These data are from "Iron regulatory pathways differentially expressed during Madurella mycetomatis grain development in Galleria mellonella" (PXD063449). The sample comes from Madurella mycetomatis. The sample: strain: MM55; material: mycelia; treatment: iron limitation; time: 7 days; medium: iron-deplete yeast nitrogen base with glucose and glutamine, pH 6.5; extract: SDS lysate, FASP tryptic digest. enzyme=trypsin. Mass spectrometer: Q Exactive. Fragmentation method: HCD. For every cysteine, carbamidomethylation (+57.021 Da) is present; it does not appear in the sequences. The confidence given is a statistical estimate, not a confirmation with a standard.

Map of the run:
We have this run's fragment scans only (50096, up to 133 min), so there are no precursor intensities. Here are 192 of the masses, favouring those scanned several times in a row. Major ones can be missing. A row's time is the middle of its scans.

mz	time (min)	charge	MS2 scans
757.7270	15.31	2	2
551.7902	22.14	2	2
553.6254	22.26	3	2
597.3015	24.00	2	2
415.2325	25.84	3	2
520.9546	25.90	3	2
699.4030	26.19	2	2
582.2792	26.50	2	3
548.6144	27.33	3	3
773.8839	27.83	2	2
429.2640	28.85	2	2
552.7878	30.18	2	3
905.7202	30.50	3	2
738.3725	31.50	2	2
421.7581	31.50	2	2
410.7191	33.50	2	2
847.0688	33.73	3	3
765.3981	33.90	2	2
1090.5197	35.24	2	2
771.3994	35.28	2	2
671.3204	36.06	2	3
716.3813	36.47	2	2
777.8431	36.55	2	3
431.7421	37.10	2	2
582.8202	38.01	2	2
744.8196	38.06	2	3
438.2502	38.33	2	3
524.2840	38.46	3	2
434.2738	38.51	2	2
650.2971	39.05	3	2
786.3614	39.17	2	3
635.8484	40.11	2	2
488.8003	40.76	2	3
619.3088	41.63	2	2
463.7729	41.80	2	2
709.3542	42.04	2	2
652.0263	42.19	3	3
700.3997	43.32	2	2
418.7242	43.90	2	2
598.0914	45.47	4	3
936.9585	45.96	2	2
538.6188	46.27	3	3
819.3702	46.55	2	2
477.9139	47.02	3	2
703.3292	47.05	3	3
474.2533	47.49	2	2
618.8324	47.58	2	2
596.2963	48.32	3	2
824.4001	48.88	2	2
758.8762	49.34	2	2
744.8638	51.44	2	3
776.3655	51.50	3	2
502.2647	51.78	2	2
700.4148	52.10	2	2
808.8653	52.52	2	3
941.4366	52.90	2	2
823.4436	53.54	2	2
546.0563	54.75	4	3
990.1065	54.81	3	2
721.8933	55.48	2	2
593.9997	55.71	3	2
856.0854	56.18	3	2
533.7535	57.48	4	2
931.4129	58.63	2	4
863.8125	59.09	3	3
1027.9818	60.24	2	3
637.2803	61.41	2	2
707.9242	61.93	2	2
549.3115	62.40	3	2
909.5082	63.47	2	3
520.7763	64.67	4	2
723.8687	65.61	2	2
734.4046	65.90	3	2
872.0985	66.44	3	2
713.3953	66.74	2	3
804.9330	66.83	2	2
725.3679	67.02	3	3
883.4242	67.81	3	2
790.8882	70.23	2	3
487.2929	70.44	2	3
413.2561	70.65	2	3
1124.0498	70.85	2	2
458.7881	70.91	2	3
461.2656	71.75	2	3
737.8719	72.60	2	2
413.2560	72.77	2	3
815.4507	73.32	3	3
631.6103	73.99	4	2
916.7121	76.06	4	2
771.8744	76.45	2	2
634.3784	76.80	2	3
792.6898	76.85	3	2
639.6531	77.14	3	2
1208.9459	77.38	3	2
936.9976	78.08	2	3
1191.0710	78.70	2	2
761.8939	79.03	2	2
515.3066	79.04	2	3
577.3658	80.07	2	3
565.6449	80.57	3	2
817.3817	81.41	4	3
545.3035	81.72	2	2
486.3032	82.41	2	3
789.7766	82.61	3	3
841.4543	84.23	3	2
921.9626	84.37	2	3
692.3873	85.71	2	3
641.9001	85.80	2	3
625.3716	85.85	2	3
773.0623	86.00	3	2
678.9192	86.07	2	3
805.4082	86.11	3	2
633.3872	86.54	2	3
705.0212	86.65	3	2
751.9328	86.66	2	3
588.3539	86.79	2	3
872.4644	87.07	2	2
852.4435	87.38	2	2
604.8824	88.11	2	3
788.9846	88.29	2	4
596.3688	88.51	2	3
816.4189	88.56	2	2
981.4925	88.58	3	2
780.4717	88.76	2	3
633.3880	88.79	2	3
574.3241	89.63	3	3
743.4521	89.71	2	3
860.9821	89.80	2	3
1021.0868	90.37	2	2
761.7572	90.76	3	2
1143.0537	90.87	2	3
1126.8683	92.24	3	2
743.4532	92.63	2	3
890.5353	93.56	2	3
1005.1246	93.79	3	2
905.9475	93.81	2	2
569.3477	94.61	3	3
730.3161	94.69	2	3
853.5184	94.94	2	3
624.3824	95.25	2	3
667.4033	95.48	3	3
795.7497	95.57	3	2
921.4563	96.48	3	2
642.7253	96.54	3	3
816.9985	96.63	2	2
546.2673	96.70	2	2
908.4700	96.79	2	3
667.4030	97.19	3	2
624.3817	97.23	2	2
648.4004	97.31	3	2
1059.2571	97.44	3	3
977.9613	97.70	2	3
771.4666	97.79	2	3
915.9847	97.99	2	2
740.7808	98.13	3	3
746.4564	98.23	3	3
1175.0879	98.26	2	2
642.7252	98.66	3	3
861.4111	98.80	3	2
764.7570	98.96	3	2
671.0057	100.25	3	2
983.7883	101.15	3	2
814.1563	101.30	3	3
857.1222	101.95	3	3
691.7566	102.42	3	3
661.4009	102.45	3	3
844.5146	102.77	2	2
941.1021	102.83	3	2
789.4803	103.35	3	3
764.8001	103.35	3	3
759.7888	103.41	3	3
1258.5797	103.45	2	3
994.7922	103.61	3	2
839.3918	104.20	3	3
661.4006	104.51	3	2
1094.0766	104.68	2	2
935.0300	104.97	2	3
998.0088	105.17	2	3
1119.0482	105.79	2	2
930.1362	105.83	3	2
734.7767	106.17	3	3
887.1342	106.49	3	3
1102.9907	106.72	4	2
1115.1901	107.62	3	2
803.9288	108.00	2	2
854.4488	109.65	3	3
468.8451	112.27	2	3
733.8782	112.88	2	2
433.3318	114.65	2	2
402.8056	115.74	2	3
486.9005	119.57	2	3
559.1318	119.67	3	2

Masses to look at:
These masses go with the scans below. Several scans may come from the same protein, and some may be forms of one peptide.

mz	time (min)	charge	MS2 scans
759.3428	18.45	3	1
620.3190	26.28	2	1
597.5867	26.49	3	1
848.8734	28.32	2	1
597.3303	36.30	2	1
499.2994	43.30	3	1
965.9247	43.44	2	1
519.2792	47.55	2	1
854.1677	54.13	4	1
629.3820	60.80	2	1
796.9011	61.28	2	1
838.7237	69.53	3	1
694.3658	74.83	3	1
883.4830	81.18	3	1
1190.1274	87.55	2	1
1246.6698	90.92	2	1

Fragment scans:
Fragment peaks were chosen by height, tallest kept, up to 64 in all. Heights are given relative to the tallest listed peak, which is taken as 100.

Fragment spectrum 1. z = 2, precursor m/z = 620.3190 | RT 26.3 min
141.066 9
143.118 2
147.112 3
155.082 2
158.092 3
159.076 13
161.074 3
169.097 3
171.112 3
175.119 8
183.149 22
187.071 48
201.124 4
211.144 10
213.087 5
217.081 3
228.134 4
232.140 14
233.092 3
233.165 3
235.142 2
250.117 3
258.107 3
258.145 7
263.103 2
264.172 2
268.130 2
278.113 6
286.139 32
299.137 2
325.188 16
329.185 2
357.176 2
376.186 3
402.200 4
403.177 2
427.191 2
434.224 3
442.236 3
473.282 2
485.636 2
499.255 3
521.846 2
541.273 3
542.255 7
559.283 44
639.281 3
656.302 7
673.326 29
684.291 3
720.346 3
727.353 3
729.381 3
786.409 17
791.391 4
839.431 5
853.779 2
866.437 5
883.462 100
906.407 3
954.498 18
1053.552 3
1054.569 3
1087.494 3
Candidate: GEVAPLNPTEGR (99%)
Peaks accounted for: 143.12: VA-CO internal; 158.09: y1-NH3; 159.08: a2; 169.10: AP internal; 171.11: VA internal; 175.12: y1; 183.15: PL-CO internal; 187.07: b2; 211.14: PL internal; 228.13: LN internal; 232.14: y2; 258.15: a3; 268.13: b3-H2O; 286.14: b3; 325.19: PLN internal; 357.18: b4; 442.24: y8^2; 541.27: y5-H2O; 542.26: y5-NH3; 559.28: y5; 656.30: y6-NH3; 673.33: y6; 786.41: y7; 866.44: y8-NH3; 883.46: y8; 954.50: y9

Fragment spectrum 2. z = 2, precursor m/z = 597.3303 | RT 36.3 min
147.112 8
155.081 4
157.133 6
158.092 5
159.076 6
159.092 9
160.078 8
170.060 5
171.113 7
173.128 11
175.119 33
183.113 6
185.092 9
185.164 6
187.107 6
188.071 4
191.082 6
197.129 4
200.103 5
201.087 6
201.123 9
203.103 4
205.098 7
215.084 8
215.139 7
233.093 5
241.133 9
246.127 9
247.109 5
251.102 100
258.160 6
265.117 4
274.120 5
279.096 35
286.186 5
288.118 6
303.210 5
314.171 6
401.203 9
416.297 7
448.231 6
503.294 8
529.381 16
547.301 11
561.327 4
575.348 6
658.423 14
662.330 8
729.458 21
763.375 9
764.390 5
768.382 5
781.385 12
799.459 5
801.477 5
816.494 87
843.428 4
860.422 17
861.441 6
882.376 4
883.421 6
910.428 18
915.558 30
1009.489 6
Candidate: DYVSAELLKR (99%)
Peaks accounted for: 158.09: y1-NH3; 159.08: SA internal; 175.12: y1; 187.11: VS internal; 201.09: AE internal; 251.10: a2; 279.10: b2; 286.19: y2-NH3; 288.12: SAE internal; 303.21: y2; 314.17: AEL internal; 401.20: SAEL internal; 416.30: y3; 529.38: y4; 658.42: y5; 729.46: y6; 799.46: y7-NH3; 816.49: y7; 915.56: y8

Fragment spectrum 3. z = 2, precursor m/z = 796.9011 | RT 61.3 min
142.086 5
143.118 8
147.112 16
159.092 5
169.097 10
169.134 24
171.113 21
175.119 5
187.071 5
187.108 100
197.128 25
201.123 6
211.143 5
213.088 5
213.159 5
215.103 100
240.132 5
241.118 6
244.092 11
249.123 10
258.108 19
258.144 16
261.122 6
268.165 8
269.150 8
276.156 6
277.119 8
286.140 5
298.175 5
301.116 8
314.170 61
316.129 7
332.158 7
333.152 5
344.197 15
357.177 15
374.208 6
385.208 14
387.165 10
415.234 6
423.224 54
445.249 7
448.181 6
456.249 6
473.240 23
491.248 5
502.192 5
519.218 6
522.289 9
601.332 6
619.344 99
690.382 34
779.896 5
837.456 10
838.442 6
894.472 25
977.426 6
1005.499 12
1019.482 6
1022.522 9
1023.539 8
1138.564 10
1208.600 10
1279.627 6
Candidate: DVVAADQGFAPVFEK (99%)
Peaks accounted for: 143.12: VA-CO internal; 147.11: y1; 169.10: AP internal; 169.13: PV-CO internal; 171.11: VA internal; 187.07: AD internal; 187.11: a2; 197.13: PV internal; 215.10: b2; 244.09: DQ internal; 249.12: FE-CO internal; 258.11: AAD internal; 258.14: y2-H2O; 268.17: APV internal; 276.16: y2; 277.12: FE internal; 301.12: DQG internal; 314.17: b3; 344.20: PVF internal; 357.18: VAAD internal; 385.21: b4; 415.23: FAPV internal; 423.22: y3; 448.18: DQGF internal; 456.25: b5; 473.24: PVFE internal; 522.29: y4; 601.33: y5-H2O; 619.34: y5; 690.38: y6; 837.46: y7; 894.47: y8; 1005.50: y9-NH3; 1022.52: y9; 1208.60: y11; 1279.63: y12

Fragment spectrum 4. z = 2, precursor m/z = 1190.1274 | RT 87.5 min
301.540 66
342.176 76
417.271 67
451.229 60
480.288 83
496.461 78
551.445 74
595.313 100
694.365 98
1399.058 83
Candidate: VNQLDIDGLYTPGTVVVDYLGK (60%); anything else (40%)
Peaks accounted for: 342.18: b3; 480.29: y4; 595.31: y5; 694.37: y6

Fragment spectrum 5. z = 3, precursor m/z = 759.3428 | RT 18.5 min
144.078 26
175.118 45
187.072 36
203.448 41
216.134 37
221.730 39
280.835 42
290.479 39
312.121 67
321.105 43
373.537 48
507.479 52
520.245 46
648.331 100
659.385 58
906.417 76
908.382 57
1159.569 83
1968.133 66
Candidate: QAEADESKEEGPVEEKSEER (90%)
Peaks accounted for: 175.12: y1; 187.07: AD internal; 216.13: SK internal; 312.12: b3-NH3; 520.25: y4; 648.33: y5; 906.42: y7; 1159.57: y10

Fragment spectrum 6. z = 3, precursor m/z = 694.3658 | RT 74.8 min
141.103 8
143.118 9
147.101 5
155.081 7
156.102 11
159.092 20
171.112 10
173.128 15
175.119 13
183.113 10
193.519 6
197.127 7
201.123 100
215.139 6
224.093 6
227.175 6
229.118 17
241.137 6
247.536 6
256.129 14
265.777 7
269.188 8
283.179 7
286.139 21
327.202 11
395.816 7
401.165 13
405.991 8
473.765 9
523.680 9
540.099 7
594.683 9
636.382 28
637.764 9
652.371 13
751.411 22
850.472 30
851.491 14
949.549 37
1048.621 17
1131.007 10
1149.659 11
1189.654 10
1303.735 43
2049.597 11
Candidate: DIDGLYTPGTVVVDYLGKR (99%)
Peaks accounted for: 143.12: GL-CO internal; 155.08: PG internal; 171.11: GL internal; 175.12: y1; 201.12: a2; 229.12: b2; 256.13: TPG internal; 286.14: IDG internal; 401.17: b4; 636.38: y5; 652.37: y12^2; 751.41: y6; 850.47: y7; 949.55: y8; 1048.62: y9; 1149.66: y10; 1189.65: y11-NH3; 1303.74: y12

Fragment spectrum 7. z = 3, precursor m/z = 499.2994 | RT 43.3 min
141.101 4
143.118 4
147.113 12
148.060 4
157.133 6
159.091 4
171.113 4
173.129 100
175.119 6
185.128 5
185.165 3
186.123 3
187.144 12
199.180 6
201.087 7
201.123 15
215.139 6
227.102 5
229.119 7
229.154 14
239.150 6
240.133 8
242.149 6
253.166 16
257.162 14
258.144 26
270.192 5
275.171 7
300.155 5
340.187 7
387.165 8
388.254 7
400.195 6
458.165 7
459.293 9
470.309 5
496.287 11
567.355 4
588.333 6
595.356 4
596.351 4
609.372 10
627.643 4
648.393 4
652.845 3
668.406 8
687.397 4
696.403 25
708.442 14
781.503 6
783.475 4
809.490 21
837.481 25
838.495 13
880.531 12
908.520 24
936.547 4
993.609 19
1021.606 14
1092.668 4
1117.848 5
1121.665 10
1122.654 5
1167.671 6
Candidate: TVLRPELVEALQK (99%)
Peaks accounted for: 147.11: y1; 173.13: a2; 201.12: b2; 257.16: y2-H2O; 258.14: y2-NH3; 275.17: y2; 300.16: VEA internal; 340.19: b6-NH3^2; 388.25: y3; 459.29: y4; 470.31: b4; 496.29: LRPE internal; 567.36: b5; 588.33: y5; 648.39: y11^2; 668.41: a6; 687.40: y6; 696.40: b6; 809.49: b7

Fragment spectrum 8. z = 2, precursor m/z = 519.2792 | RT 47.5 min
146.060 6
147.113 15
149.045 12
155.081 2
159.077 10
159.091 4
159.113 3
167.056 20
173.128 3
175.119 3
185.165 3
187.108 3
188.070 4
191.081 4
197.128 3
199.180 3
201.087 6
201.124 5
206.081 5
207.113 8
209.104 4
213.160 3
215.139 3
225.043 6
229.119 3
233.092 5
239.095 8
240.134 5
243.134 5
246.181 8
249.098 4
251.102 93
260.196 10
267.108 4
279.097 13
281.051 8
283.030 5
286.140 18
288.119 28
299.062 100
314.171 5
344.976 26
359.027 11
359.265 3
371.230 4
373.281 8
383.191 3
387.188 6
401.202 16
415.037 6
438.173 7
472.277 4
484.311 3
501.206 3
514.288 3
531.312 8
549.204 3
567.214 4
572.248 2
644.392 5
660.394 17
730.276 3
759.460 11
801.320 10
Against scan 2, this peptide measures about 156.10 Da lighter. Recurring here: that scan's b2. Moved by the same mass: that scan's y2 to 147.11 (y1 here), y3 to 260.20 (y2 here), y4 to 373.28 (y3 here), y7 to 660.39 (y6 here), y8 to 759.46 (y7 here).
Candidate: DYVSAELLK (99%)
Peaks accounted for: 147.11: y1; 251.10: a2; 260.20: y2; 279.10: b2; 288.12: SAE internal; 314.17: AEL internal; 371.23: y7-H2O^2; 373.28: y3; 387.19: VSAE internal; 401.20: SAEL internal; 484.31: y4-H2O; 660.39: y6; 759.46: y7
Likely co-fragmented peptide: AYEHANDLLGDIVK (3+, m/z 519.94): 246.18: y2; 359.27: y3; 501.21: b4; 531.31: y5; 572.25: b5; 644.39: y6; 801.32: b7

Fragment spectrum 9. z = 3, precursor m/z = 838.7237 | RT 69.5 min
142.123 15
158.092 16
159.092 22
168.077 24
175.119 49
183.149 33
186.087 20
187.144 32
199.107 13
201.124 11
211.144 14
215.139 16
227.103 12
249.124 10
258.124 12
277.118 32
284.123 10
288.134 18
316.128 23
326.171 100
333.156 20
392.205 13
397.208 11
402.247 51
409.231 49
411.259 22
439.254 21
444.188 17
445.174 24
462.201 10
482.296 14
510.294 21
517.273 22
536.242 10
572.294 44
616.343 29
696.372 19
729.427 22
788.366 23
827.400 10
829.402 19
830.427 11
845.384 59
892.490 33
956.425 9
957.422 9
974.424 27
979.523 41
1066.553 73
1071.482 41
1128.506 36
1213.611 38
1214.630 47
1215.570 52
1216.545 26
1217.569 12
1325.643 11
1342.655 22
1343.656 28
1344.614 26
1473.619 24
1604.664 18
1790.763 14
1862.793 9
Candidate: ITPLDIAWMEESGPEGSEYPHR (99%)
Peaks accounted for: 158.09: y1-NH3; 159.09: W immonium; 175.12: y1; 187.14: a2; 215.14: b2; 284.12: GPE internal; 326.17: PLD internal; 392.21: y3-NH3; 409.23: y3; 439.25: PLDI internal; 510.29: PLDIA internal; 536.24: y9^2; 572.29: y4; 696.37: PLDIAW internal; 788.37: y6; 845.38: y7; 892.49: b8-H2O; 956.43: y8-H2O; 957.42: y8-H2O+i; 974.42: y8; 1071.48: y9; 1128.51: y10; 1473.62: y13; 1604.66: y14; 1790.76: y15

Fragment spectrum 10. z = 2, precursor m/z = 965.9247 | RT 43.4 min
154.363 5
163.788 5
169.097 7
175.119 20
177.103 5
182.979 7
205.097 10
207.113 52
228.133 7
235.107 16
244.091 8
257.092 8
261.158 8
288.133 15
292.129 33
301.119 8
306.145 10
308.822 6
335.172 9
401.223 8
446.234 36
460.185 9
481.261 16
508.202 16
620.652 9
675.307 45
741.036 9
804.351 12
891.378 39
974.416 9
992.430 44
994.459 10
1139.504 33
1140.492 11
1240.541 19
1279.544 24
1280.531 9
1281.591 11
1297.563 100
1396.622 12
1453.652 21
Candidate: SFGADGVGTFTSEGGDEAAR (99%)
Peaks accounted for: 175.12: y1; 177.10: FG-CO internal; 205.10: FG internal; 207.11: a2; 235.11: b2; 244.09: GAD internal; 288.13: GTF-H2O internal; 292.13: b3; 306.15: GTF internal; 446.23: y4; 460.19: b5-H2O; 675.31: y7; 804.35: y8; 891.38: y9; 974.42: y10-H2O; 992.43: y10; 1139.50: y11; 1240.54: y12; 1279.54: y13-H2O; 1280.53: y13-NH3; 1297.56: y13; 1396.62: y14; 1453.65: y15

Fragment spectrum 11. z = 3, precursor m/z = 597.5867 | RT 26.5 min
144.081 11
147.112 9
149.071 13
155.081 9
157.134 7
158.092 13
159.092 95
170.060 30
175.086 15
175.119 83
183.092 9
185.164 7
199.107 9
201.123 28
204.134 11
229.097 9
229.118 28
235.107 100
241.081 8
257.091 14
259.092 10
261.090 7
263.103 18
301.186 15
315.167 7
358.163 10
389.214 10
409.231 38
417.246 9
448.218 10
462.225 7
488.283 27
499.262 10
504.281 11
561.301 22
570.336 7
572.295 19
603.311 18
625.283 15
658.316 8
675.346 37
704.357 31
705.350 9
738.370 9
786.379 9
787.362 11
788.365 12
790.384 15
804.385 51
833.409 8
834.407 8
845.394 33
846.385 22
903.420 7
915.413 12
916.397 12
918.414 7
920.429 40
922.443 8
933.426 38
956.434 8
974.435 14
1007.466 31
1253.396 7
Compared with scan 9, the neutral mass is about 723.41 Da lighter. Shared peaks include scan 9's y1, y3, y4, y6, y7 and y8.
Candidate: WMEESGPEGSEYPHR (90%)
Peaks accounted for: 158.09: y1-NH3; 159.09: W immonium; 175.12: y1; 409.23: y3; 572.30: y4; 788.37: y6; 845.39: y7; 974.44: y8

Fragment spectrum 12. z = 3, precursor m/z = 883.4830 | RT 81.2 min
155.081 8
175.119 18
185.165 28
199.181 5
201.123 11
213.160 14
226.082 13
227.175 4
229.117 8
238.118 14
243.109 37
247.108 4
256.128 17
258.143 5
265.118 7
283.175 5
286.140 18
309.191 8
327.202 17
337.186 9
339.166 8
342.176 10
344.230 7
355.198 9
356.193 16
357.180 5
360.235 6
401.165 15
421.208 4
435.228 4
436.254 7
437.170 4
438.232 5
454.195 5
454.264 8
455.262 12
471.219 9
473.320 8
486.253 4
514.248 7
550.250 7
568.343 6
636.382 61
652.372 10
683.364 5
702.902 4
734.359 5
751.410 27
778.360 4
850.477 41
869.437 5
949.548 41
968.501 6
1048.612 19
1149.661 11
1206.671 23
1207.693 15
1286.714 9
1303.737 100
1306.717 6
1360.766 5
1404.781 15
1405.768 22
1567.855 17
Relative to scan 6, this peptide measures about 567.35 Da heavier. Recurring here: scan 6's y5, y6, y7, y8, y9, y10, y12 and y12^2. Moved by the same mass: that scan's b4 to 968.50 (b9 here).
Candidate: LVNQLDIDGLYTPGTVVVDYLGKR (99%)
Peaks accounted for: 155.08: PG internal; 175.12: y1; 185.17: a2; 201.12: TV internal; 213.16: b2; 229.12: LD internal; 238.12: TPG-H2O internal; 243.11: NQ internal; 247.11: YT-H2O internal; 256.13: TPG internal; 258.14: GTV internal; 265.12: YT internal; 286.14: IDG internal; 309.19: b3-H2O; 327.20: b3; 342.18: VNQ internal; 355.20: PGTV internal; 356.19: NQL internal; 360.24: y3; 401.17: DIDG internal; 438.23: b4-NH3; 454.26: PGTVV internal; 455.26: b4; 471.22: NQLD internal; 473.32: y4; 568.34: b5; 636.38: y5; 652.37: y12^2; 683.36: b6; 702.90: y13^2; 751.41: y6; 850.48: y7; 949.55: y8; 968.50: b9; 1048.61: y9; 1149.66: y10; 1206.67: y11; 1286.71: y12-NH3; 1303.74: y12; 1404.78: y13; 1567.86: y14

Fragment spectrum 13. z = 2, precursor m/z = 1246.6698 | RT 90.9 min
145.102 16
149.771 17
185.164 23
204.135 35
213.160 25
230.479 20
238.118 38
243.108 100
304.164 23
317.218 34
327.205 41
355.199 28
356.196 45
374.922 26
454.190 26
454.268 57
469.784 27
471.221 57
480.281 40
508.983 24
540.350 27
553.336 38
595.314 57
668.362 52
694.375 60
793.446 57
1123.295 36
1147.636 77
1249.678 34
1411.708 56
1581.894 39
Against scan 12, this peptide measures about 156.10 Da lighter. The peaks in common include scan 12's b2 and b3. Shifted by that mass: scan 12's y3 to 204.14 (y2 here), y4 to 317.22 (y3 here), y5 to 480.28 (y4 here), y6 to 595.31 (y5 here), y7 to 694.38 (y6 here).
Candidate: LVNQLDIDGLYTPGTVVVDYLGK (90%)
Peaks accounted for: 185.16: a2; 204.14: y2; 213.16: b2; 317.22: y3; 327.21: b3; 355.20: PGTV internal; 356.20: NQL internal; 454.27: PGTVV internal; 471.22: NQLD internal; 480.28: y4; 553.34: PGTVVV internal; 595.31: y5; 694.38: y6; 793.45: y7; 1147.64: y11

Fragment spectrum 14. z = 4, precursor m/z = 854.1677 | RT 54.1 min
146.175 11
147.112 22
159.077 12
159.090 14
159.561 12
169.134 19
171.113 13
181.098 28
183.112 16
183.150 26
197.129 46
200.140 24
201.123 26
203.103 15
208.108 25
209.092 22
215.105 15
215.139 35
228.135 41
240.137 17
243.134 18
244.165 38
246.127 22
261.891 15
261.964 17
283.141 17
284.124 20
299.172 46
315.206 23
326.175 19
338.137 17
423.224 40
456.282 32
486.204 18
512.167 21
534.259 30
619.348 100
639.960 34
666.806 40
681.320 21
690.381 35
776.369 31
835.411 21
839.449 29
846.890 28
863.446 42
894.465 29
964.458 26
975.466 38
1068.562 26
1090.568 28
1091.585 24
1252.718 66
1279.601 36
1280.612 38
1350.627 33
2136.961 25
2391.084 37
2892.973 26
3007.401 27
Candidate: QPEPGENQIHYGAVDGKDVVAADQGFAPVFEK selected as M+1 (85%); anything else (15%)
Peaks accounted for: 147.11: y1; 208.11: b2-H2O; 209.09: b2-NH3; 228.14: GAV internal; 284.12: EPG internal; 338.14: b3-NH3; 423.22: y3; 619.35: y5; 666.81: b12-H2O^2; 690.38: y6; 846.89: b16^2; 894.47: y8; 964.46: b28^3; 975.47: b9-H2O; 1279.60: b25-H2O^2; 1350.63: b12; 2391.08: b23

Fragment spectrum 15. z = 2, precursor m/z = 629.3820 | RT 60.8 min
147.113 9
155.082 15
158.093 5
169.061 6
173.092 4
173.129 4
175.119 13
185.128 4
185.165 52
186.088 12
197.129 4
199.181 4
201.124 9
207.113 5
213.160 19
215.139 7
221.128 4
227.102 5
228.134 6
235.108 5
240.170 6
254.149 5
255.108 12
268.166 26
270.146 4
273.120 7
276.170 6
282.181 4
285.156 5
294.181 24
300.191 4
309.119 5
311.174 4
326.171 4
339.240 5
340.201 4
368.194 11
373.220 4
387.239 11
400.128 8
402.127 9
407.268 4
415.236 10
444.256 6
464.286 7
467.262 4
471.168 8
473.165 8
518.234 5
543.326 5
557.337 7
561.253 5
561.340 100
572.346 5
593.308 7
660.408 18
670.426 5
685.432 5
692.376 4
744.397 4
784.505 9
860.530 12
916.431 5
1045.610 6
Candidate: IVGQSIVPGIFK (99%)
Peaks accounted for: 147.11: y1; 155.08: PG internal; 158.09: GQ-CO internal; 173.13: SI-CO internal; 185.17: a2; 186.09: GQ internal; 197.13: VP internal; 201.12: SI internal; 213.16: b2; 254.15: VPG internal; 255.11: GQS-H2O internal; 268.17: PGI internal; 273.12: GQS internal; 276.17: y2-H2O; 282.18: SIV-H2O internal; 285.16: VGQ internal; 294.18: y2; 300.19: SIV internal; 407.27: y3; 415.24: PGIF internal; 464.29: y4; 467.26: b5-H2O; 561.34: y5; 660.41: y6; 860.53: y8; 1045.61: y10

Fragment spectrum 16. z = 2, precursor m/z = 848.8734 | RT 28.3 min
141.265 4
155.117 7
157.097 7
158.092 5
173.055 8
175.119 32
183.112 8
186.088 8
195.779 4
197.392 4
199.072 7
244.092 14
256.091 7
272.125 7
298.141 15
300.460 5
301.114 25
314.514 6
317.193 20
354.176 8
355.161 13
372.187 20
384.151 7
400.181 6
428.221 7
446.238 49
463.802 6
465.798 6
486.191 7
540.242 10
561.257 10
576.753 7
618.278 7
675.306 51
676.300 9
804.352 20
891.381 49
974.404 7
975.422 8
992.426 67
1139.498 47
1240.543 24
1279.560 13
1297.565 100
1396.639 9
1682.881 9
Against scan 10, the neutral mass is about 234.10 Da lighter. The peaks in common include that scan's y7, y8, y9, y10, y11, y12, y13 and y14.
Candidate: GADGVGTFTSEGGDEAAR (99%)
Peaks accounted for: 157.10: GV internal; 158.09: y1-NH3; 173.06: DG internal; 175.12: y1; 244.09: b3; 272.13: DGV internal; 301.11: b4; 317.19: y3; 372.19: a5; 400.18: b5; 428.22: y4-H2O; 446.24: y4; 540.24: b7-H2O; 561.26: y5; 618.28: y6; 675.31: y7; 804.35: y8; 891.38: y9; 974.40: y10-H2O; 992.43: y10; 1139.50: y11; 1240.54: y12; 1279.56: y13-H2O; 1297.57: y13; 1396.64: y14

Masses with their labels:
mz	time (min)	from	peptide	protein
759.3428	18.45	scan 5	QAEADESKEEGPVEEKSEER	CLU1
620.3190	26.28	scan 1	GEVAPLNPTEGR	CLU1
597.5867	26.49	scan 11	WMEESGPEGSEYPHR	CLU1
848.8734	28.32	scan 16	GADGVGTFTSEGGDEAAR	CLU1
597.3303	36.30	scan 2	DYVSAELLKR	CLU1
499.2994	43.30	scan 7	TVLRPELVEALQK	CLU1
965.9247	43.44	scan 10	SFGADGVGTFTSEGGDEAAR	CLU1
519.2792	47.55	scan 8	DYVSAELLK	CLU1
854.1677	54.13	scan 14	QPEPGENQIHYGAVDGKDVVAADQGFAPVFEK selected as M+1	CLU1
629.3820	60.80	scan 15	IVGQSIVPGIFK	CLU1
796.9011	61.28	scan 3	DVVAADQGFAPVFEK	CLU1
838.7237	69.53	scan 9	ITPLDIAWMEESGPEGSEYPHR	CLU1
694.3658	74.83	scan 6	DIDGLYTPGTVVVDYLGKR	CLU1
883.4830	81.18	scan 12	LVNQLDIDGLYTPGTVVVDYLGKR	CLU1
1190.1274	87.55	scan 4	VNQLDIDGLYTPGTVVVDYLGK (uncertain)	CLU1, if the peptide is right
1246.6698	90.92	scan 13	LVNQLDIDGLYTPGTVVVDYLGK	CLU1

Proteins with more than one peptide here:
- Scans 1, 2, 3, 5, 6, 7, 8, 9, 10, 11, 12, 13, 14, 15 and 16: 15 peptides of Clustered mitochondria protein homolog (CLU1, A0A175VY37). These scans cover residues 396-407, 420-439, 451-518, 564-585, 587-599, 604-613 and 619-638 of its 1290 residues. Scan 4 may belong here too.